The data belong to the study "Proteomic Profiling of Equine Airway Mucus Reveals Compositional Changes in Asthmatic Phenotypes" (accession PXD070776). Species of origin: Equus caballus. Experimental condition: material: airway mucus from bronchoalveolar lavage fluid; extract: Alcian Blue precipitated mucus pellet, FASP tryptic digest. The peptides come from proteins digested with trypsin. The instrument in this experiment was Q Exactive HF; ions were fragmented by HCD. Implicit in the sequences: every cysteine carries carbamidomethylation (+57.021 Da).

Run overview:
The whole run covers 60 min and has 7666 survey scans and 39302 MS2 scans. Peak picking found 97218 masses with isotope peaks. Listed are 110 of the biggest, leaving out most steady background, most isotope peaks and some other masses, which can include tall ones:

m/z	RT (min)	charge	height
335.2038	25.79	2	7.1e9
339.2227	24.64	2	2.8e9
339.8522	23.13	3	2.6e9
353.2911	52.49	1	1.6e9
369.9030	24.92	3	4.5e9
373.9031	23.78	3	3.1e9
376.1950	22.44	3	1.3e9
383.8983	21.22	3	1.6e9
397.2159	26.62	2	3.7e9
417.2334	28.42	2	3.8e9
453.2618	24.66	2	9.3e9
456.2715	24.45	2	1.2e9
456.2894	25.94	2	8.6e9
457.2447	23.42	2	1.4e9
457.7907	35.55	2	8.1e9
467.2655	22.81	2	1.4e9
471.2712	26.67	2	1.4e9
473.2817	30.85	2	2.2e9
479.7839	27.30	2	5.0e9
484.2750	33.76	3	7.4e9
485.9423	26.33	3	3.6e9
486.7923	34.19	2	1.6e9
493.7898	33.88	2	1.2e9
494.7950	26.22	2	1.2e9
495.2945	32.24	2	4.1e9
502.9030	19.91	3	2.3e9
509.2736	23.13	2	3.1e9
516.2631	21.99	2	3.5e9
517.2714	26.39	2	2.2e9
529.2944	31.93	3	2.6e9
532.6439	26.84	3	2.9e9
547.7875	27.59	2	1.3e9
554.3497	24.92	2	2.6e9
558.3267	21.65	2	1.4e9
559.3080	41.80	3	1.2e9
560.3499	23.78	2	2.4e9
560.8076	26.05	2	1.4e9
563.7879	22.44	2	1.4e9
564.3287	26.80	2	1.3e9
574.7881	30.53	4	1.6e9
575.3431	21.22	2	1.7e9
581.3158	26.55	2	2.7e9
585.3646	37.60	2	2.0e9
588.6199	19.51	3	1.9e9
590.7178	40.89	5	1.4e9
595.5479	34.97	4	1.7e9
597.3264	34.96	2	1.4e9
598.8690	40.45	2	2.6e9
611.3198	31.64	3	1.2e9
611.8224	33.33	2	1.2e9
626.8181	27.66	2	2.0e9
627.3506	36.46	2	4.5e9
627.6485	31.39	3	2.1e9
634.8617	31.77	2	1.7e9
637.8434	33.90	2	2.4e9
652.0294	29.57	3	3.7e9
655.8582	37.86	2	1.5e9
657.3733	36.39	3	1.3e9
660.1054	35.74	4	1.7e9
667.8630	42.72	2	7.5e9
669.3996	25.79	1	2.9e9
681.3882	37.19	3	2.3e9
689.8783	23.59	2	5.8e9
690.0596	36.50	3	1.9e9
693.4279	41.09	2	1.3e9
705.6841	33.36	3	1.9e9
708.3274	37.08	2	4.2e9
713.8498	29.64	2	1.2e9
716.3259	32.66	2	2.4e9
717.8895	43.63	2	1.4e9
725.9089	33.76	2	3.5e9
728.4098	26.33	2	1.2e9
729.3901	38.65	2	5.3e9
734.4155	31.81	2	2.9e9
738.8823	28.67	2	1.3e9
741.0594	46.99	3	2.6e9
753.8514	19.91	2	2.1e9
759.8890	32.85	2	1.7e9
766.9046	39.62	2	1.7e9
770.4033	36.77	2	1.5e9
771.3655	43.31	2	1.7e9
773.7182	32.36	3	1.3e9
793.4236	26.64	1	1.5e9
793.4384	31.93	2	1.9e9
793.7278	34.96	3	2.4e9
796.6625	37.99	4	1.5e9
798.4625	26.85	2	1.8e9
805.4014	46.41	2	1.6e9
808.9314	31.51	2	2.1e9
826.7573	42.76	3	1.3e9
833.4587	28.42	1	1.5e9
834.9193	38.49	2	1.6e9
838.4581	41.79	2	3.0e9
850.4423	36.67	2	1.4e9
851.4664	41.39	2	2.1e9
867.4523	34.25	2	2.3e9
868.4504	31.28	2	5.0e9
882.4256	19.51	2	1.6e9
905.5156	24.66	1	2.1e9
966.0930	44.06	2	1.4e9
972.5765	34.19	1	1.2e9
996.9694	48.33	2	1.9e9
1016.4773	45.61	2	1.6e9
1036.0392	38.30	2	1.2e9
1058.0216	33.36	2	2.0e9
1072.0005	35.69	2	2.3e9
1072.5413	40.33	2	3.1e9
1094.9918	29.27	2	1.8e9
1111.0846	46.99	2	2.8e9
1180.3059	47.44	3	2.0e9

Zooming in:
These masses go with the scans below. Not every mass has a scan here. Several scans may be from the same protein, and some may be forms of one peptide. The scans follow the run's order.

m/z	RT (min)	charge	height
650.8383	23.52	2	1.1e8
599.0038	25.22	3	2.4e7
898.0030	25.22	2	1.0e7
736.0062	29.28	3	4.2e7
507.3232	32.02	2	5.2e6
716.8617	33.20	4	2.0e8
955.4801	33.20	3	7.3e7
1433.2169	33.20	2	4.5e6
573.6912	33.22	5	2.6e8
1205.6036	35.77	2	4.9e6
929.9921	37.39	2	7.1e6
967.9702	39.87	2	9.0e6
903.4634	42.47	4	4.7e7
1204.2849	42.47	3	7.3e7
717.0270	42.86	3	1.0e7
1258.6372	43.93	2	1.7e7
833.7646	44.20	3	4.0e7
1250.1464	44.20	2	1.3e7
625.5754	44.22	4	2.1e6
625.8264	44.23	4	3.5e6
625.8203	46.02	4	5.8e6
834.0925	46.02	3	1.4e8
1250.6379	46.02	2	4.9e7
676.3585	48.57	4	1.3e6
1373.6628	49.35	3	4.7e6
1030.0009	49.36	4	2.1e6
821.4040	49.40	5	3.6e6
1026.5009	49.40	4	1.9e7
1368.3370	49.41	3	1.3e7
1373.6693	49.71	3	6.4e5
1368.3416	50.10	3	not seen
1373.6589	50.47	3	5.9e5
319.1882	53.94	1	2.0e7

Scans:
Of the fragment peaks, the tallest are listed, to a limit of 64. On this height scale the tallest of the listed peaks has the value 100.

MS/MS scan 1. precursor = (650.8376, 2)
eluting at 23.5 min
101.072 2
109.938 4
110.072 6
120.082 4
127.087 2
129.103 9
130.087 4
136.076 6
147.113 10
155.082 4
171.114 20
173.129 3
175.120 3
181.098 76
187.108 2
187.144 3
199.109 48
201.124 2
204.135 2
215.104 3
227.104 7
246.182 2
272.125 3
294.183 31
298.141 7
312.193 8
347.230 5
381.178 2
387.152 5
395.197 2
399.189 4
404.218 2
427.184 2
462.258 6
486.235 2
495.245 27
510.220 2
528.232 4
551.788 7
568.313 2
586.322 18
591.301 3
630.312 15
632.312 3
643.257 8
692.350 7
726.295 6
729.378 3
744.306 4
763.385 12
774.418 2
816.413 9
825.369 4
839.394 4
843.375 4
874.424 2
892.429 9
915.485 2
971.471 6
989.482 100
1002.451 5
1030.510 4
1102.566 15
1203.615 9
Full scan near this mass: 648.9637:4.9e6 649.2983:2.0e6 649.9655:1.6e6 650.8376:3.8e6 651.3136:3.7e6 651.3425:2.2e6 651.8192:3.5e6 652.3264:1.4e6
Leading candidate: PTLPEATEDTVK
Probability: 99%
Interpreted peaks:
mz,ion
147.113,y1
246.182,y2
347.230,y3
462.258,y4
591.301,y5
692.350,y6
763.385,y7
892.429,y8
989.482,y9
495.245,y9++
1102.566,y10
551.788,y10++
1203.615,y11
199.109,b2
312.193,b3
129.103,y1-H2O
130.087,y1-NH3
874.424,y8-H2O
971.471,y9-H2O
486.235,y9-H2O++
181.098,b2-H2O
294.183,b3-H2O
171.114,a2
173.129,internal-TV-CO
201.124,internal-TV
227.104,internal-PE
298.141,internal-PEA
399.189,internal-PEAT
528.232,internal-PEATE
643.257,internal-PEATED

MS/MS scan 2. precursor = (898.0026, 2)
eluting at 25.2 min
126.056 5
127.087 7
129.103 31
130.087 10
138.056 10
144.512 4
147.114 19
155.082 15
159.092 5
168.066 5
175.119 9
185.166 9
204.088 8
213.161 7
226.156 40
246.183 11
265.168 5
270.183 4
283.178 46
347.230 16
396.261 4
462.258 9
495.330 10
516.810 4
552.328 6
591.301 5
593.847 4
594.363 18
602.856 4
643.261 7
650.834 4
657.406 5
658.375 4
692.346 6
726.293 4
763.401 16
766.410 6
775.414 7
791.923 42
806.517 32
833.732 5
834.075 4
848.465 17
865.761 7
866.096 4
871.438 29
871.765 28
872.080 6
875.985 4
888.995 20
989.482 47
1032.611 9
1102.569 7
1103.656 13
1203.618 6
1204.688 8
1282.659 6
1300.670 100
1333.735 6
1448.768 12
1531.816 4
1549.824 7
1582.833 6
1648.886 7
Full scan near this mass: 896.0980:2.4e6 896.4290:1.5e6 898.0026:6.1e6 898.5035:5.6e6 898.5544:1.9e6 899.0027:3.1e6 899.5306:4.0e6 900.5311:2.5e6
Against scan 1, this peptide measures about 494.33 Da heavier. Recurring here: that scan's y2, y3, y4, y5, y6, y9, y10 and y11. Shifted by that mass: scan 1's b3 to 806.517 (b8 here).
Leading candidate: VLGPKPTLPEATEDTVK
Probability: 99%
Interpreted peaks:
mz,ion
147.114,y1
246.183,y2
347.230,y3
462.258,y4
591.301,y5
692.346,y6
989.482,y9
1102.569,y10
1203.618,y11
1300.670,y12
650.834,y12++
1582.833,y15
791.923,y15++
848.465,y16++
213.161,b2
270.183,b3
495.330,b5
806.517,b8
1032.611,b10
516.810,b10++
1103.656,b11
552.328,b11++
1204.688,b12
602.856,b12++
1333.735,b13
1448.768,b14
1549.824,b15
775.414,b15++
1648.886,b16
129.103,y1-H2O
130.087,y1-NH3
1282.659,y12-H2O
593.847,b12-H2O++
658.375,b13-H2O++
1531.816,b15-H2O
766.410,b15-H2O++
185.166,a2
888.995,p-H2O++
127.087,internal-GP-CO
155.082,internal-GP
226.156,internal-PK
283.178,internal-GPK
396.261,internal-LGPK
643.261,internal-PEATED

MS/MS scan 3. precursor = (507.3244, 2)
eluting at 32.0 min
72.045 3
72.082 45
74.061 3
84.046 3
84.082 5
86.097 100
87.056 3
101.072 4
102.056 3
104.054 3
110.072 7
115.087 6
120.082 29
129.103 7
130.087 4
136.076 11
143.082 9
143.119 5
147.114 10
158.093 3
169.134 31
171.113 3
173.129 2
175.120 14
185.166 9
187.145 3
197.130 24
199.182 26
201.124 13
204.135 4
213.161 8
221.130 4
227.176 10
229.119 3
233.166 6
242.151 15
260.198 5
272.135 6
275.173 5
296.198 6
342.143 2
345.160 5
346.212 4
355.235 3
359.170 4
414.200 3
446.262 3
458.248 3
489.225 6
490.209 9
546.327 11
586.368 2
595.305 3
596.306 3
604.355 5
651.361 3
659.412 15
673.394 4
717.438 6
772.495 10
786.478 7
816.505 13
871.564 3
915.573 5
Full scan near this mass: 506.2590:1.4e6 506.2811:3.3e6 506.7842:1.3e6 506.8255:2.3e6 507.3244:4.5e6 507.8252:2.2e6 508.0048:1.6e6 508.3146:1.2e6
Leading candidate: AAVLLSLAAGK
Probability: 99%
Interpreted peaks:
mz,ion
147.114,y1
204.135,y2
275.173,y3
346.212,y4
546.327,y6
659.412,y7
772.495,y8
871.564,y9
143.082,b2
242.151,b3
355.235,b4
129.103,y1-H2O
130.087,y1-NH3
115.087,a2
143.119,internal-AV-CO
171.113,internal-AV
173.129,internal-LS-CO
185.166,internal-VL-CO
199.182,internal-LL-CO
201.124,internal-LS
213.161,internal-VL
227.176,internal-LL
72.082,imm V
84.082,imm K-NH3
86.097,imm L/I

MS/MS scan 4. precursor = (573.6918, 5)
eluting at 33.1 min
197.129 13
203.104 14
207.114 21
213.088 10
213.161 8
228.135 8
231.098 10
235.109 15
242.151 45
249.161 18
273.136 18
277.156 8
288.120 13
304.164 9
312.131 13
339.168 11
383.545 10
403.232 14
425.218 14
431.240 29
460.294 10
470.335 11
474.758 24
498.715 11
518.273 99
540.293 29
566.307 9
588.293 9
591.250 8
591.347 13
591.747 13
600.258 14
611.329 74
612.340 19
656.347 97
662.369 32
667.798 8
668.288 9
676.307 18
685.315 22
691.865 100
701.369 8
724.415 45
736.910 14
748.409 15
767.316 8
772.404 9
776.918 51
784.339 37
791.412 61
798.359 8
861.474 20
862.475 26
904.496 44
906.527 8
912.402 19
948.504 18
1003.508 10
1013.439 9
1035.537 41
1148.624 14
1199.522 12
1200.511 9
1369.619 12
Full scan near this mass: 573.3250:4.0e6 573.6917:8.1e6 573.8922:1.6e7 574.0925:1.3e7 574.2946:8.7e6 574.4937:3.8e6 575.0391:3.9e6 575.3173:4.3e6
Leading candidate: NWRDPDQTEGLGLAYLSSHIAHVER
Probability: 99%
Interpreted peaks:
mz,ion
304.164,y2
403.232,y3
540.293,y4
611.329,y5
724.415,y6
861.474,y7
431.240,y7++
948.504,y8
474.758,y8++
1035.537,y9
518.273,y9++
1148.624,y10
383.545,y10+++
656.347,y11++
691.865,y12++
748.409,y13++
776.918,y14++
784.339,b6
912.402,b7
1013.439,b8
1199.522,b10
600.258,b10++
1369.619,b12
685.315,b12++
566.307,y10-NH3++
767.316,b6-NH3
498.715,b8-NH3++
591.250,b10-H2O++
591.747,b10-NH3++
676.307,b12-H2O++
273.136,a2
203.104,internal-TE-CO
207.114,internal-AY-CO
213.088,internal-DP
228.135,internal-GLG
231.098,internal-TE
235.109,internal-AY
242.151,internal-GLA
249.161,internal-YL-CO
277.156,internal-YL
288.120,internal-TEG
312.131,internal-SSH
425.218,internal-LSSH

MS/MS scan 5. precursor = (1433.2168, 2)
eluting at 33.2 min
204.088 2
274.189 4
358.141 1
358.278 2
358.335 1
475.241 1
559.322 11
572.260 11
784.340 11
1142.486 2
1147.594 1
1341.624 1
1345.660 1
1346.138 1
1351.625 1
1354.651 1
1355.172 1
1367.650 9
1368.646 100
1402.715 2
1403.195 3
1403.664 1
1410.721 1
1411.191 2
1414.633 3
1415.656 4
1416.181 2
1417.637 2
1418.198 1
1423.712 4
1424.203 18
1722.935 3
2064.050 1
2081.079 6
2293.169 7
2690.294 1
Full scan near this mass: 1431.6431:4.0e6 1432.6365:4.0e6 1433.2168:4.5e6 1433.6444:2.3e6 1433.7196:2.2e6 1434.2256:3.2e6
Leading candidate: NWRDPDQTEGLGLAYLSSHIAHVER as its M+1 isotope
Probability: 60%
Interpreted peaks:
mz,ion
1722.935,y16
2081.079,y19
2293.169,y21
572.260,b4
784.340,b6
1142.486,b9
2690.294,b24
1345.660,b24++
2064.050,y19-NH3
1423.712,p-H2O++
1424.203,p-NH3++

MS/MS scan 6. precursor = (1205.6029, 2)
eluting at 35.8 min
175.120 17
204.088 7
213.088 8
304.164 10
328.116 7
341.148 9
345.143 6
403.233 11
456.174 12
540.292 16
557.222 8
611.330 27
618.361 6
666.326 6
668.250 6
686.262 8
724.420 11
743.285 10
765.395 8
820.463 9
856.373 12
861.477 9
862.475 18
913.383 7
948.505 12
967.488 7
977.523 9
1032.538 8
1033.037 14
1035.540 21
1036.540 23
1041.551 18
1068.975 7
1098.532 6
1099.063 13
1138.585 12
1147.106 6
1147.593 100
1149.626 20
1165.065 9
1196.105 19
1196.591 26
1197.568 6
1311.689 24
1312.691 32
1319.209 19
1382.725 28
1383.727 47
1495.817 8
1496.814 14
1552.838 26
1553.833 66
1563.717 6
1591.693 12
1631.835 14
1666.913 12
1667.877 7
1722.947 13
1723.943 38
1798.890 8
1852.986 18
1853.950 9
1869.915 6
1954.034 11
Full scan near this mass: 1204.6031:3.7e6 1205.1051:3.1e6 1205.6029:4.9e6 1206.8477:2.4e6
Leading candidate: DPDQTEGLGLAYLSSHIAHVER as its M+2 isotope
Probability: 99%
Interpreted peaks:
mz,ion
175.120,y1
304.164,y2
403.233,y3
540.292,y4
611.330,y5
724.420,y6
861.477,y7
948.505,y8
1035.540,y9
1311.689,y11
1382.725,y12
1495.817,y13
1552.838,y14
1722.947,y16
213.088,b2
328.116,b3
456.174,b4
557.222,b5
686.262,b6
743.285,b7
856.373,b8
1032.538,y19-NH3++
1138.585,y21-NH3++
668.250,b6-H2O
341.148,internal-PDQ
345.143,internal-DQT
862.475,y7 isotope
1033.037,y19-NH3++ isotope
1036.540,y9 isotope
1312.691,y11 isotope
1383.727,y12 isotope
1496.814,y13 isotope
1553.833,y14 isotope
1723.943,y16 isotope

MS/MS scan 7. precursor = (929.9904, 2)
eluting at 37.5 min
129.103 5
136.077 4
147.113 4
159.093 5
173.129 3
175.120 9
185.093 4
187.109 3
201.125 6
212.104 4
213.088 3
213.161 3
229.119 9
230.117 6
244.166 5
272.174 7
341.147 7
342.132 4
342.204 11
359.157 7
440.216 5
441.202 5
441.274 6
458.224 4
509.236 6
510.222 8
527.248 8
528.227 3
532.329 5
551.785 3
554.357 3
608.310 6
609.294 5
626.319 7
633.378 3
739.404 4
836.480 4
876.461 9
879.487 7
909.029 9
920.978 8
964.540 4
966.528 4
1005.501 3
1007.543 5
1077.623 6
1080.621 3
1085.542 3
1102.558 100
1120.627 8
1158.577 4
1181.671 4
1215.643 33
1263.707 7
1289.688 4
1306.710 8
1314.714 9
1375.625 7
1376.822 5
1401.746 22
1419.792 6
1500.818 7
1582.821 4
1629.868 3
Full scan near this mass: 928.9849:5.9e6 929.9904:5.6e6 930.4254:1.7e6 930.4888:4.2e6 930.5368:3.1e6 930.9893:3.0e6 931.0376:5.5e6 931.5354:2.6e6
Leading candidate: QTQ[Deamidated]VSVLPEGGETPLFR
Probability: 99%
Interpreted peaks:
mz,ion
175.120,y1
532.329,y4
633.378,y5
876.461,y8
1005.501,y9
1102.558,y10
551.785,y10++
1215.643,y11
1314.714,y12
1401.746,y13
1500.818,y14
1629.868,y15
230.117,b2
359.157,b3
458.224,b4
1085.542,y10-NH3
212.104,b2-H2O
213.088,b2-NH3
341.147,b3-H2O
342.132,b3-NH3
440.216,b4-H2O
441.202,b4-NH3
527.248,b5-H2O
528.227,b5-NH3
626.319,b6-H2O
739.404,b7-H2O
920.978,p-H2O++
187.109,internal-VS
201.125,internal-Q[Deamidated]V-CO
213.161,internal-VL
229.119,internal-Q[Deamidated]V

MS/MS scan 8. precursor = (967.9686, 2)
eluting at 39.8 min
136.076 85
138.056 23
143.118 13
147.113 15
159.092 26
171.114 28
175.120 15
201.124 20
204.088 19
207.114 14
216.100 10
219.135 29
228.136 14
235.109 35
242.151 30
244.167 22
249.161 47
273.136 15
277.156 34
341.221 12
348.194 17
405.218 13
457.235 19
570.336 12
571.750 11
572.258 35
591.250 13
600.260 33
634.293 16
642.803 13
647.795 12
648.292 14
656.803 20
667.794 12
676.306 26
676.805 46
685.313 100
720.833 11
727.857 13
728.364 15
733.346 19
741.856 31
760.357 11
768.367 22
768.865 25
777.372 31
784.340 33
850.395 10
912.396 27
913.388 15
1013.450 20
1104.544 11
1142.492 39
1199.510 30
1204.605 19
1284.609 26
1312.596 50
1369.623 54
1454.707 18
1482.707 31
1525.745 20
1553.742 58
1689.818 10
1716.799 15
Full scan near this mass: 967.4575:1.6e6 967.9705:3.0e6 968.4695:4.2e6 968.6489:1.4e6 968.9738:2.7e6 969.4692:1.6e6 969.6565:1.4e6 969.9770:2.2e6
Compared with scan 4, this peptide measures about 929.50 Da lighter. Recurring here: scan 4's b6, b7, b8, b10, b10++, b12 and b12++.
Leading candidate: NWRDPDQTEGLGLAYLS
Probability: 99%
Interpreted peaks:
mz,ion
219.135,y2
457.235,b3
572.258,b4
784.340,b6
912.396,b7
1013.450,b8
1142.492,b9
571.750,b9++
1199.510,b10
600.260,b10++
1312.596,b11
656.803,b11++
1369.623,b12
685.313,b12++
1482.707,b13
741.856,b13++
1553.742,b14
777.372,b14++
1716.799,b15
201.124,y2-H2O
591.250,b10-H2O++
647.795,b11-H2O++
648.292,b11-NH3++
676.306,b12-H2O++
676.805,b12-NH3++
733.346,b13-NH3++
768.367,b14-H2O++
768.865,b14-NH3++
850.395,b15-NH3++
273.136,a2
1284.609,a11
1454.707,a13
1525.745,a14
143.118,internal-GL-CO
171.114,internal-GL
207.114,internal-AY-CO
228.136,internal-GLG
235.109,internal-AY
242.151,internal-GLA
249.161,internal-YL-CO
277.156,internal-YL
341.221,internal-GLGL
348.194,internal-LAY
405.218,internal-GLAY
136.076,imm Y
159.092,imm W

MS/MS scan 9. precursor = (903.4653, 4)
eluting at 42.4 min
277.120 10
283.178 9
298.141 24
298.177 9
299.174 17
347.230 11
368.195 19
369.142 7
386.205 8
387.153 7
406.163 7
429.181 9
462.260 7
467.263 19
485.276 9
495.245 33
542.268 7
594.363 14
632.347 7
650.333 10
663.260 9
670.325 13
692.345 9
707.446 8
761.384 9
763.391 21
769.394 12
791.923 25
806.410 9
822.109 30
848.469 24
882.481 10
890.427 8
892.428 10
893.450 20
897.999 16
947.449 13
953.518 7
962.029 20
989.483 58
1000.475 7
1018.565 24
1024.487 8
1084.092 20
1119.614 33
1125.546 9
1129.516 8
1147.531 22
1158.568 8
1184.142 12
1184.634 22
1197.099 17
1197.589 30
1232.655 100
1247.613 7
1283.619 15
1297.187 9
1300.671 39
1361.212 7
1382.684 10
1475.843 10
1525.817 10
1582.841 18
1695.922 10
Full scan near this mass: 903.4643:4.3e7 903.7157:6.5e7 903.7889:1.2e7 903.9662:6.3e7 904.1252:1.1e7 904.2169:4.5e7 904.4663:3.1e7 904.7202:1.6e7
Against scan 2, the neutral mass is about 1815.84 Da heavier. Shared peaks include that scan's y3, y4, y6, y9, y12, y15, y15++ and y16++.
Leading candidate: AQVSVFEEGAEPEAMLQVLGPKPTLPEATEDTVK
Probability: 99%
Interpreted peaks:
mz,ion
347.230,y3
462.260,y4
692.345,y6
763.391,y7
892.428,y8
989.483,y9
495.245,y9++
1300.671,y12
1525.817,y14
1582.841,y15
791.923,y15++
1695.922,y16
848.469,y16++
897.999,y17++
962.029,y18++
1018.565,y19++
1084.092,y20++
1119.614,y21++
1184.142,y22++
1232.655,y23++
822.109,y23+++
1297.187,y24++
1361.212,y26++
299.174,b3
386.205,b4
485.276,b5
632.347,b6
761.384,b7
890.427,b8
947.449,b9
1147.531,b11
953.518,y18-NH3++
368.195,b4-H2O
467.263,b5-H2O
1000.475,b10-H2O
1129.516,b11-H2O
277.120,internal-FE
283.178,internal-GPK
298.141,internal-AEP
387.153,internal-EEGA
406.163,internal-FEE
429.181,internal-PEAM
542.268,internal-PEAML
670.325,internal-PEAMLQ
1184.634,y22++ isotope

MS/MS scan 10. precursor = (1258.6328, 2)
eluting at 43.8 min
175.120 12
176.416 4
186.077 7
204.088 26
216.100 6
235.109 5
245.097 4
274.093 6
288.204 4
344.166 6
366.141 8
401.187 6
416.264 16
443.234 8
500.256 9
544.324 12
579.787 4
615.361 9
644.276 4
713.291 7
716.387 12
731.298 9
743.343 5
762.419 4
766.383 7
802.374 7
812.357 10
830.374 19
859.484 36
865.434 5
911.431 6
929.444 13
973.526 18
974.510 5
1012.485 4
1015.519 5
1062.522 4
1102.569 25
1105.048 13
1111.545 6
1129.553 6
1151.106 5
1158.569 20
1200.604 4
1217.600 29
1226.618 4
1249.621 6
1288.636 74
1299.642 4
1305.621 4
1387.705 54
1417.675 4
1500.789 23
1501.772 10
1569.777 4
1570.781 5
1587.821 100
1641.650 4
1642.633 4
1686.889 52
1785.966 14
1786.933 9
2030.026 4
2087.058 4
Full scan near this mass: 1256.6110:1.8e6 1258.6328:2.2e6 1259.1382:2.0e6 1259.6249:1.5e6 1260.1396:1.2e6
Leading candidate: VSN[Deamidated]GAGPM[Oxidation]VVSLVADENPFAQGALR
Probability: 80%
Runners-up: VSN[Deamidated]GAGP[Oxidation]MVVSLVADENPFAQGALR (10%)
Interpreted peaks, assuming the first:
mz,ion
175.120,y1
288.204,y2
416.264,y4
544.324,y5
615.361,y6
859.484,y8
973.526,y9
1102.569,y10
1217.600,y11
1288.636,y12
1387.705,y13
1500.789,y14
1587.821,y15
1686.889,y16
1785.966,y17
1015.519,y19++
2087.058,y20
830.374,b9
929.444,b10
1129.553,b12
1570.781,y15-NH3
713.291,b8-H2O
812.357,b9-H2O
911.431,b10-H2O
1111.545,b12-H2O
1249.621,p-H2O++
245.097,internal-PM[Oxidation]
344.166,internal-PM[Oxidation]V
401.187,internal-GPM[Oxidation]V
443.234,internal-PM[Oxidation]VV

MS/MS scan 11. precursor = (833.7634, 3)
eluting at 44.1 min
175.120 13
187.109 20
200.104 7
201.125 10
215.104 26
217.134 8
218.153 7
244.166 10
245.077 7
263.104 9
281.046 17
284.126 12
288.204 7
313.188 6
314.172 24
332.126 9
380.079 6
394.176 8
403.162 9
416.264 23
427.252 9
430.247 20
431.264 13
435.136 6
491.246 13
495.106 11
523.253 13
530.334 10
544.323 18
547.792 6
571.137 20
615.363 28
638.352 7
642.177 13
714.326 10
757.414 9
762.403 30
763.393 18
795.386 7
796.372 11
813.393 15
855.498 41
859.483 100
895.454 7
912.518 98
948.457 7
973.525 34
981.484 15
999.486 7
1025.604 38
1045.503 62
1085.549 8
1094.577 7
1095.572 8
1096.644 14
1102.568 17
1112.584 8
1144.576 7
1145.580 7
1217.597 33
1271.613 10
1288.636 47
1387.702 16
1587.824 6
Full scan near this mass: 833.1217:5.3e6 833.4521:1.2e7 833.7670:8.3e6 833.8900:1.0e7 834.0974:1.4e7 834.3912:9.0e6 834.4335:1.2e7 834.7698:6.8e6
Leading candidate: VSNGAGPMVVSLVADENPFAQGALR
Probability: 99%
Interpreted peaks:
mz,ion
175.120,y1
288.204,y2
416.264,y4
544.323,y5
615.363,y6
859.483,y8
430.247,y8++
973.525,y9
1102.568,y10
1217.597,y11
1288.636,y12
1387.702,y13
1587.824,y15
187.109,b2
714.326,b8
813.393,b9
1112.584,b12
1085.549,y10-NH3
1271.613,y12-NH3
284.126,b3-NH3
795.386,b9-H2O
796.372,b9-NH3
981.484,b11-H2O
1094.577,b12-H2O
200.104,internal-AQ
201.125,internal-SL
245.077,internal-DE
1095.572,b12-H2O isotope

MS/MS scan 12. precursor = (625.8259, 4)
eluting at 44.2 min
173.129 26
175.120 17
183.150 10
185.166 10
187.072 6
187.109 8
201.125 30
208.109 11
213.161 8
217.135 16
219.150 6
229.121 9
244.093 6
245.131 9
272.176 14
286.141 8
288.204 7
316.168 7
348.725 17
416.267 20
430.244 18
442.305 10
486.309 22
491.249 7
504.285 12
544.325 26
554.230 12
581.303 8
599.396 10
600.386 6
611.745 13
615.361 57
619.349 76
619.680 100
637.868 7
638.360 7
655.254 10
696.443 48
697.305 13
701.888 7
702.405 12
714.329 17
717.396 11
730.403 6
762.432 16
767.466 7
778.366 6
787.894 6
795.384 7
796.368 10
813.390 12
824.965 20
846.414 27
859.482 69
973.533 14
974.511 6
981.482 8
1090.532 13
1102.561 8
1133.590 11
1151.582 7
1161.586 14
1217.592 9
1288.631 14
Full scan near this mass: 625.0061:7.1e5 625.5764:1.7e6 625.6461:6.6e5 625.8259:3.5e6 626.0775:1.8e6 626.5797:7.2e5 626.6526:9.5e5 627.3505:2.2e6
Leading candidate: VSNGAGPMVVSLVADENPFAQGALR as its M+1 isotope
Probability: 99%
Interpreted peaks:
mz,ion
175.120,y1
288.204,y2
416.267,y4
544.325,y5
615.361,y6
762.432,y7
859.482,y8
430.244,y8++
973.533,y9
1102.561,y10
1217.592,y11
1288.631,y12
187.109,b2
714.329,b8
813.390,b9
697.305,b8-NH3
795.384,b9-H2O
796.368,b9-NH3
981.482,b11-H2O
286.141,internal-VAD
316.168,internal-PFA

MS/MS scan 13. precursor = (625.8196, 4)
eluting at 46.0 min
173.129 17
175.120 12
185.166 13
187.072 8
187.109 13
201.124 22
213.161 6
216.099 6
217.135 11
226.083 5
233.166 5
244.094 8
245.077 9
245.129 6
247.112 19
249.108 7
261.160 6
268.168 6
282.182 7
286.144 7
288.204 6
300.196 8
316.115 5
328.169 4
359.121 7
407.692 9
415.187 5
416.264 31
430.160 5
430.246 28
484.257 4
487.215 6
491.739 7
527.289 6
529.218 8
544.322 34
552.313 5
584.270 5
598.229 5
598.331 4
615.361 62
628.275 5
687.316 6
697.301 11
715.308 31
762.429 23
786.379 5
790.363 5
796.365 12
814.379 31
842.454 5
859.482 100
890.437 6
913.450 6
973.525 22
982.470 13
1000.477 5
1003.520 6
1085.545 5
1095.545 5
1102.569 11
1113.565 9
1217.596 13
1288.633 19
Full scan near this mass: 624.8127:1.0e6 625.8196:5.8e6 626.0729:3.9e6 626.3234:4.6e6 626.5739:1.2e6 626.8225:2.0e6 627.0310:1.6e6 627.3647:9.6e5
Against scan 11, this peptide measures about 0.98 Da heavier. The peaks in common include scan 11's y5, y6, y8, y8++, y9, y10, y11 and y12. Shifted by that mass: that scan's b8 to 715.308, b9 to 814.379, b12 to 1113.565.
Leading candidate: VSN[Deamidated]GAGPMVVSLVADENPFAQGALR
Probability: 95%
Interpreted peaks:
mz,ion
175.120,y1
288.204,y2
416.264,y4
544.322,y5
615.361,y6
762.429,y7
859.482,y8
430.246,y8++
973.525,y9
1102.569,y10
1217.596,y11
1288.633,y12
187.109,b2
487.215,b6
584.270,b7
715.308,b8
814.379,b9
913.450,b10
1000.477,b11
1113.565,b12
598.331,y6-NH3
842.454,y8-NH3
1085.545,y10-NH3
697.301,b8-H2O
796.365,b9-H2O
982.470,b11-H2O
1095.545,b12-H2O
687.316,a8
173.129,internal-SL-CO
185.166,internal-LV-CO
187.072,internal-AD
201.124,internal-SL
213.161,internal-LV
216.099,internal-EN-CO
217.135,internal-PF-CO
226.083,internal-EN-H2O
244.094,internal-EN
245.077,internal-DE
245.129,internal-PF
282.182,internal-VSL-H2O
286.144,internal-VAD
300.196,internal-VSL
316.115,internal-ADE
328.169,internal-PMV
359.121,internal-DEN
415.187,internal-VADE
430.160,internal-ADEN

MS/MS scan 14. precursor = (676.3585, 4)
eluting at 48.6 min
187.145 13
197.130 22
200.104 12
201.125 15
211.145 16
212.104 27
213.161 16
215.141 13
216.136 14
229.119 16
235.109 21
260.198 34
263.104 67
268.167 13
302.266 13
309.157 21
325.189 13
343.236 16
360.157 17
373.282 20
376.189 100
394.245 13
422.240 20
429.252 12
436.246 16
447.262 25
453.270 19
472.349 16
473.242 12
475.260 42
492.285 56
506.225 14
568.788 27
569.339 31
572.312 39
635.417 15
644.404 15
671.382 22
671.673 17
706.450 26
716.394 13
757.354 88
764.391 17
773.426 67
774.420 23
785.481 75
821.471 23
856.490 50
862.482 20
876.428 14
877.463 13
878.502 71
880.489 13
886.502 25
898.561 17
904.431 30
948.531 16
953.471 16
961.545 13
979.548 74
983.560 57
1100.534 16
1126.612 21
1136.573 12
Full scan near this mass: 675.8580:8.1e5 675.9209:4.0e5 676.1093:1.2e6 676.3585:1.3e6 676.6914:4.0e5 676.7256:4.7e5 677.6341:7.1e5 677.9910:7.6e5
Leading candidate: FDLVPVPPNLYGDFFTGDAYVILK as its M+2 isotope
Probability: 90%
Runners-up: FDLVPVPPN[Deamidated]LYGDFFTGDAYVILK as its M+1 isotope (10%)
Interpreted peaks, assuming the first:
mz,ion
260.198,y2
373.282,y3
187.145,y3++
472.349,y4
635.417,y5
706.450,y6
821.471,y7
878.502,y8
979.548,y9
1126.612,y10
263.104,b2
376.189,b3
475.260,b4
572.312,b5
671.382,b6
961.545,y9-H2O
235.109,a2
447.262,a4
309.157,internal-PPN
325.189,internal-PNL
422.240,internal-PPNL

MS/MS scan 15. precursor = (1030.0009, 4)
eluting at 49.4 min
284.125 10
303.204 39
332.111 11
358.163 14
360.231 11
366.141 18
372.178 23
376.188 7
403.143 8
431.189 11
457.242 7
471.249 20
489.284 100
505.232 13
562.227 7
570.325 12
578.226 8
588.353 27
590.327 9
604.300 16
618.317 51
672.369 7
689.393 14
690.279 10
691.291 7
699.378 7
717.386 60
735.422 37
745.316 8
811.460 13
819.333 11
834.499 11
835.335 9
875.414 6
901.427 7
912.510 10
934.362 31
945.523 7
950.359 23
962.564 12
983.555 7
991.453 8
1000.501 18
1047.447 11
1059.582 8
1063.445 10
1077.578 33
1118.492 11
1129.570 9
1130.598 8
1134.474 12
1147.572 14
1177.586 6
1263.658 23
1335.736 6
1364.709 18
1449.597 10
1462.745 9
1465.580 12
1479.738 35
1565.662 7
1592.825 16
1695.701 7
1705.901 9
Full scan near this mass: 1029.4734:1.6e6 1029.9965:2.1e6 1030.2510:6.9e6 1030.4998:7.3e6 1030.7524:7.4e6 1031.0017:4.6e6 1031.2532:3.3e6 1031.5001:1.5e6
Leading candidate: FVIEEVPGEFMQEDLATDDVM[Oxidation]LLDTWDQVFVWVGK
Probability: 85%
Runners-up: FVIEEVPGEFM[Oxidation]QEDLATDDVMLLDTWDQVFVWVGK (10%)
Interpreted peaks, assuming the first:
mz,ion
303.204,y3
489.284,y4
588.353,y5
735.422,y6
834.499,y7
1077.578,y9
1263.658,y10
1364.709,y11
1479.738,y12
1592.825,y13
1705.901,y14
1177.586,y20++
360.231,b3
618.317,b5
717.386,b6
1000.501,b9
1147.572,b10
945.523,y8-NH3
699.378,b6-H2O
1129.570,b10-H2O
689.393,a6
284.125,internal-PGE
332.111,internal-TDD
358.163,internal-EEV
372.178,internal-IEE
471.249,internal-VIEE

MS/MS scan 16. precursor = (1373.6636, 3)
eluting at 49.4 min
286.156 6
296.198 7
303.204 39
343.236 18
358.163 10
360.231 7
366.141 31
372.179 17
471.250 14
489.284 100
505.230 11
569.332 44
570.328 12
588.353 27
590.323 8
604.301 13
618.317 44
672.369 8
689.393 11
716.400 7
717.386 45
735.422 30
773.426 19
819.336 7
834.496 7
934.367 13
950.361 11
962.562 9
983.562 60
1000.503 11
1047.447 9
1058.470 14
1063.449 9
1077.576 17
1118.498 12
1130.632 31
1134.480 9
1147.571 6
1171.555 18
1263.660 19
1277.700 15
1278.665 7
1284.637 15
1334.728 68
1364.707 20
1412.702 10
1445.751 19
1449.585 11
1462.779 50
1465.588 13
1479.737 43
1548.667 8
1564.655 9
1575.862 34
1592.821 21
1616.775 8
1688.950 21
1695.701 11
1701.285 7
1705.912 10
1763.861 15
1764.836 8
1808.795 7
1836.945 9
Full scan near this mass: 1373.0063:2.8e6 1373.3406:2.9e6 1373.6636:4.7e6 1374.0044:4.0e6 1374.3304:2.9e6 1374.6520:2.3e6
Leading candidate: FVIEEVPGEFM[Oxidation]QEDLATDDVMLLDTWDQVFVWVGK as its M+2 isotope
Probability: 80%
Runners-up: FVIEEVPGEFM[Oxidation]Q[Deamidated]EDLATDDVMLLDTWDQVFVWVGK as its M+1 isotope (10%); FVIEEVPGEFMQEDLATDDVM[Oxidation]LLDTWDQVFVWVGK as its M+2 isotope (10%)
Interpreted peaks, assuming the first:
mz,ion
303.204,y3
489.284,y4
588.353,y5
735.422,y6
834.496,y7
1077.576,y9
1263.660,y10
1364.707,y11
1479.737,y12
1592.821,y13
1705.912,y14
1836.945,y15
360.231,b3
618.317,b5
717.386,b6
1000.503,b9
1147.571,b10
590.323,a5
689.393,a6
358.163,internal-EEV
372.179,internal-IEE
471.250,internal-VIEE

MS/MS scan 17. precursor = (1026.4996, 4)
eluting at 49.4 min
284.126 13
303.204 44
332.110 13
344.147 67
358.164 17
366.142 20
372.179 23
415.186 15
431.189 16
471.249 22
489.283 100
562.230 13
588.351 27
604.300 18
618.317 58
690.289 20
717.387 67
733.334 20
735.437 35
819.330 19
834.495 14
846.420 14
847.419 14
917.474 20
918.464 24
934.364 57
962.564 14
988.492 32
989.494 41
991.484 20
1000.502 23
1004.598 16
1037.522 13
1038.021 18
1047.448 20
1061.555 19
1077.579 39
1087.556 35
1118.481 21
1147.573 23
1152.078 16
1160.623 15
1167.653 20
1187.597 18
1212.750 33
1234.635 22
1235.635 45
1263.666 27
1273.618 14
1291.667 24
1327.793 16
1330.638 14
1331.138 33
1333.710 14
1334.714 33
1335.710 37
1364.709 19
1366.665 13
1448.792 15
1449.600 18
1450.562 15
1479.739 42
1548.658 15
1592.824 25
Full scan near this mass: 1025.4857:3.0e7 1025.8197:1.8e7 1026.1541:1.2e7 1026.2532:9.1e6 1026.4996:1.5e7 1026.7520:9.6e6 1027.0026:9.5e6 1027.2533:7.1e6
Leading candidate: FVIEEVPGEFMQEDLATDDVMLLDTWDQVFVWVGK as its M+2 isotope
Probability: 85%
Runners-up: FVIEEVPGEFMQ[Deamidated]EDLATDDVMLLDTWDQVFVWVGK as its M+1 isotope (5%)
Interpreted peaks, assuming the first:
mz,ion
303.204,y3
489.283,y4
588.351,y5
834.495,y7
962.564,y8
1077.579,y9
1263.666,y10
1364.709,y11
1479.739,y12
1592.824,y13
618.317,b5
717.387,b6
1000.502,b9
1147.573,b10
284.126,internal-PGE
332.110,internal-TDD
358.164,internal-EEV
372.179,internal-IEE
471.249,internal-VIEE

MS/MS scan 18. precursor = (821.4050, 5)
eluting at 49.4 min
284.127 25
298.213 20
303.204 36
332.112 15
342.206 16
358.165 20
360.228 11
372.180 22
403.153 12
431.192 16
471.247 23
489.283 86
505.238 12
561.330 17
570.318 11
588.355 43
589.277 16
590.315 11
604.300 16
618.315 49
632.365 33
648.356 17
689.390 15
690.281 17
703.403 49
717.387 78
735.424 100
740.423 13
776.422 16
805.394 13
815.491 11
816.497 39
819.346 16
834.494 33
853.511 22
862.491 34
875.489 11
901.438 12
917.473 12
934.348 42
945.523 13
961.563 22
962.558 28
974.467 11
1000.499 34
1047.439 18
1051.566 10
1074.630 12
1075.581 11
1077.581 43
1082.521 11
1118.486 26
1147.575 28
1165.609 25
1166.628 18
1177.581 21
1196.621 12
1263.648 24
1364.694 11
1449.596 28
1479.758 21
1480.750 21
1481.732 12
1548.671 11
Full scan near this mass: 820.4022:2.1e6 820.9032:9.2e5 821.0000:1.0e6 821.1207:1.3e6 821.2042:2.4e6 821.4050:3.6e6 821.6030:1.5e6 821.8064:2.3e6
Leading candidate: FVIEEVPGEFMQEDLATDDVMLLDTWDQVFVWVGK as its M+2 isotope
Probability: 90%
Interpreted peaks:
mz,ion
303.204,y3
489.283,y4
588.355,y5
735.424,y6
834.494,y7
962.558,y8
1077.581,y9
1263.648,y10
1364.694,y11
1479.758,y12
360.228,b3
618.315,b5
717.387,b6
1000.499,b9
1147.575,b10
945.523,y8-NH3
689.390,a6
284.127,internal-PGE
332.112,internal-TDD
342.206,internal-VIE
358.165,internal-EEV
372.180,internal-IEE
431.192,internal-PGEF
471.247,internal-VIEE
1480.750,y12 isotope

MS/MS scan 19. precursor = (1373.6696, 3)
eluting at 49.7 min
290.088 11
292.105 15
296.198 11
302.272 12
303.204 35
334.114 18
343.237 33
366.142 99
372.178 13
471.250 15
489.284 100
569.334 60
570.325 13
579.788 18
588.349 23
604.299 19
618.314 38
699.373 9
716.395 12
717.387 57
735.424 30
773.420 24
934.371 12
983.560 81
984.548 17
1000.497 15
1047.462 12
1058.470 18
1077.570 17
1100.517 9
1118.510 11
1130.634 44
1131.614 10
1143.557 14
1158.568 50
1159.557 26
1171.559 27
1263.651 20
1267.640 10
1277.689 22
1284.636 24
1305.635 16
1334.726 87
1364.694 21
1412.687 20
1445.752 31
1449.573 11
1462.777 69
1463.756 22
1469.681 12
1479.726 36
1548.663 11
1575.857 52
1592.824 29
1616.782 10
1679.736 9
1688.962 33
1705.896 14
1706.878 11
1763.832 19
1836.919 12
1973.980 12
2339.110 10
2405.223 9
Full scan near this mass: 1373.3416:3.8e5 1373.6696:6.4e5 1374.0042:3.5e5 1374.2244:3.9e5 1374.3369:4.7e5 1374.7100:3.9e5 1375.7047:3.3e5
Leading candidate: FVIEEVPGEFM[Oxidation]QEDLATDDVMLLDTWDQVFVWVGK as its M+2 isotope
Probability: 65%
Runners-up: FVIEEVPGEFMQEDLATDDVM[Oxidation]LLDTWDQVFVWVGK as its M+2 isotope (20%)
Interpreted peaks, assuming the first:
mz,ion
303.204,y3
489.284,y4
588.349,y5
735.424,y6
1077.570,y9
1263.651,y10
1364.694,y11
1479.726,y12
1592.824,y13
1705.896,y14
1836.919,y15
618.314,b5
717.387,b6
1000.497,b9
699.373,b6-H2O
372.178,internal-IEE

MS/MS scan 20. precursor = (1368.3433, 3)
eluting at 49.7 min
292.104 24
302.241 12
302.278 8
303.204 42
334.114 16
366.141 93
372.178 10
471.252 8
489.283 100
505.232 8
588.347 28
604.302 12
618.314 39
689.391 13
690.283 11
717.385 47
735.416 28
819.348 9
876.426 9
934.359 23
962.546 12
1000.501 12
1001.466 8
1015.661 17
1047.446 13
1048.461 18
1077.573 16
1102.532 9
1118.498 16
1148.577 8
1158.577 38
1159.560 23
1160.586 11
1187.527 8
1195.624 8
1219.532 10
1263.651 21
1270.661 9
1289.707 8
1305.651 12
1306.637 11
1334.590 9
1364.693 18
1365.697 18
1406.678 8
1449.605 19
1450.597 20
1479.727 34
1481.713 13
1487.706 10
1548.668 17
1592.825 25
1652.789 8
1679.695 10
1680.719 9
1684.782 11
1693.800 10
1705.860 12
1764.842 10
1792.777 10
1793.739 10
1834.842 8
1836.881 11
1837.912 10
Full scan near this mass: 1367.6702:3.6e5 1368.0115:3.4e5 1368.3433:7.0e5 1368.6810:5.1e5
Leading candidate: FVIEEVPGEFMQEDLATDDVMLLDTWDQVFVWVGK as its M+2 isotope
Probability: 90%
Interpreted peaks:
mz,ion
303.204,y3
489.283,y4
588.347,y5
735.416,y6
962.546,y8
1077.573,y9
1263.651,y10
1364.693,y11
1479.727,y12
1592.825,y13
618.314,b5
717.385,b6
1000.501,b9
1406.678,b12
1834.842,b16
1160.586,y20-H2O++
689.391,a6
372.178,internal-IEE
1365.697,y11 isotope

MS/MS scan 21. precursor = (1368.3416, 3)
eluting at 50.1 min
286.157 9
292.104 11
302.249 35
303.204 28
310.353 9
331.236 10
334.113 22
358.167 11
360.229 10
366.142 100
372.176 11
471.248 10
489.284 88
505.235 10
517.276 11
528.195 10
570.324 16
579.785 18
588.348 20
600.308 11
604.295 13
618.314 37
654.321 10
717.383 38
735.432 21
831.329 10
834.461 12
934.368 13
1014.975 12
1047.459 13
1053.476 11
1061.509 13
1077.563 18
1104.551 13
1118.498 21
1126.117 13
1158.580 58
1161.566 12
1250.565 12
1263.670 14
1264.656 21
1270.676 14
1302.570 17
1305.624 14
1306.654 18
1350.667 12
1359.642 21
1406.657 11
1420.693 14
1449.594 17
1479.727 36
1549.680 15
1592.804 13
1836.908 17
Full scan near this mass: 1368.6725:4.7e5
Leading candidate: FVIEEVPGEFMQEDLATDDVMLLDTWDQVFVWVGK as its M+2 isotope
Probability: 90%
Interpreted peaks:
mz,ion
303.204,y3
489.284,y4
588.348,y5
735.432,y6
1077.563,y9
1263.670,y10
1479.727,y12
1592.804,y13
1836.908,y15
360.229,b3
618.314,b5
717.383,b6
1406.657,b12
600.308,b5-H2O
372.176,internal-IEE
471.248,internal-VIEE

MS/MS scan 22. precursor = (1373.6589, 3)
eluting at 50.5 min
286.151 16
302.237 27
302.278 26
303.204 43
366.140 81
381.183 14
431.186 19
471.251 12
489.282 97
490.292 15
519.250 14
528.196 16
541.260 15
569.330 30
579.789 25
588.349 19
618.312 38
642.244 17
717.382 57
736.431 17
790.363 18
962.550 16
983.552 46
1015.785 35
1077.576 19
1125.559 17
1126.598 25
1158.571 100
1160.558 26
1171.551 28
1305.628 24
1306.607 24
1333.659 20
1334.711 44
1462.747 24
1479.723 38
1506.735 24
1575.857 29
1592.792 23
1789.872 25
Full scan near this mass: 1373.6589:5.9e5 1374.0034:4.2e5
Leading candidate: FVIEEVP[Oxidation]GEFMQEDLATDDVMLLDTWDQVFVWVGK as its M+2 isotope
Probability: 35%
Runners-up: FVIEEVPGEFM[Oxidation]QEDLATDDVMLLDTWDQVFVWVGK as its M+2 isotope (25%); FVIEEVPGEFMQEDLATDDVM[Oxidation]LLDTWDQVFVWVGK as its M+2 isotope (20%); FVIEEVPGEFM[Oxidation]Q[Deamidated]EDLATDDVMLLDTWDQVFVWVGK as its M+1 isotope (10%)
Interpreted peaks, assuming the first:
mz,ion
303.204,y3
489.282,y4
588.349,y5
962.550,y8
1077.576,y9
1479.723,y12
1592.792,y13
618.312,b5
717.382,b6
1125.559,y19-NH3++
1160.558,y20-H2O++

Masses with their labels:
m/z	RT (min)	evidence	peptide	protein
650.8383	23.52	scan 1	PTLPEATEDTVK	GSN
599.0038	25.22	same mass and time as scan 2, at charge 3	VLGPKPTLPEATEDTVK	GSN
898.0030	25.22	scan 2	VLGPKPTLPEATEDTVK	GSN
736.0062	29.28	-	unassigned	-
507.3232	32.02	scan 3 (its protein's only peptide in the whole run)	AAVLLSLAAGK	DHDH (rests on one peptide)
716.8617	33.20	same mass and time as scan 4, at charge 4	NWRDPDQTEGLGLAYLSSHIAHVER	GSN
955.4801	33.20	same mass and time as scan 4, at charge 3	NWRDPDQTEGLGLAYLSSHIAHVER	GSN
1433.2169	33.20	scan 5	NWRDPDQTEGLGLAYLSSHIAHVER as its M+1 isotope (uncertain)	GSN, if the peptide is right
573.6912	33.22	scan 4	NWRDPDQTEGLGLAYLSSHIAHVER	GSN
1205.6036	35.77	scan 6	DPDQTEGLGLAYLSSHIAHVER as its M+2 isotope	GSN
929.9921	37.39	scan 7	QTQ[Deamidated]VSVLPEGGETPLFR	GSN
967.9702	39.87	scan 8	NWRDPDQTEGLGLAYLS	GSN
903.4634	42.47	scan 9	AQVSVFEEGAEPEAMLQVLGPKPTLPEATEDTVK	GSN
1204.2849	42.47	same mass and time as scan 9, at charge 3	AQVSVFEEGAEPEAMLQVLGPKPTLPEATEDTVK	GSN
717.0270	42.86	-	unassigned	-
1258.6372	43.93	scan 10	VSN[Deamidated]GAGPM[Oxidation]VVSLVADENPFAQGALR (site uncertain)	GSN
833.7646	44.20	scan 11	VSNGAGPMVVSLVADENPFAQGALR	GSN
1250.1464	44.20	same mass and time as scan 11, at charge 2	VSNGAGPMVVSLVADENPFAQGALR	GSN
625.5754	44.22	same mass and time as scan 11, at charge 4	VSNGAGPMVVSLVADENPFAQGALR	GSN
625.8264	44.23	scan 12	VSNGAGPMVVSLVADENPFAQGALR as its M+1 isotope	GSN
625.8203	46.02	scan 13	VSN[Deamidated]GAGPMVVSLVADENPFAQGALR	GSN
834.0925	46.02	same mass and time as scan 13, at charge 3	VSN[Deamidated]GAGPMVVSLVADENPFAQGALR	GSN
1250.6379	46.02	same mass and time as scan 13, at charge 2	VSN[Deamidated]GAGPMVVSLVADENPFAQGALR	GSN
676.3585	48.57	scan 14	FDLVPVPPNLYGDFFTGDAYVILK as its M+2 isotope	GSN
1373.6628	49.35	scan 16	FVIEEVPGEFM[Oxidation]QEDLATDDVMLLDTWDQVFVWVGK as its M+2 isotope (modification uncertain)	GSN
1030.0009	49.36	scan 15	FVIEEVPGEFMQEDLATDDVM[Oxidation]LLDTWDQVFVWVGK (site uncertain)	GSN
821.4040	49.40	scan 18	FVIEEVPGEFMQEDLATDDVMLLDTWDQVFVWVGK as its M+2 isotope	GSN
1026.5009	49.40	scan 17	FVIEEVPGEFMQEDLATDDVMLLDTWDQVFVWVGK as its M+2 isotope	GSN
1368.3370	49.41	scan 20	FVIEEVPGEFMQEDLATDDVMLLDTWDQVFVWVGK as its M+2 isotope	GSN
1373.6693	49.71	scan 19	FVIEEVPGEFM[Oxidation]QEDLATDDVMLLDTWDQVFVWVGK as its M+2 isotope (site uncertain)	GSN
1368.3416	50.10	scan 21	FVIEEVPGEFMQEDLATDDVMLLDTWDQVFVWVGK as its M+2 isotope	GSN
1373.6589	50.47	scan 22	FVIEEVP[Oxidation]GEFMQEDLATDDVMLLDTWDQVFVWVGK as its M+2 isotope (modification uncertain)	GSN
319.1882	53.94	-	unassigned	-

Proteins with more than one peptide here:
- Scans 1, 2, 4, 6, 7, 8, 9, 10, 11, 12, 13, 14, 15, 16, 17, 18, 19, 20, 21 and 22: 10 peptides of Gelsolin (GSN, Q28372). These scans cover residues 25-48, 205-238, 252-276, 323-339, 344-368 and 628-662 of its 731 residues. Scan 5 may belong here too.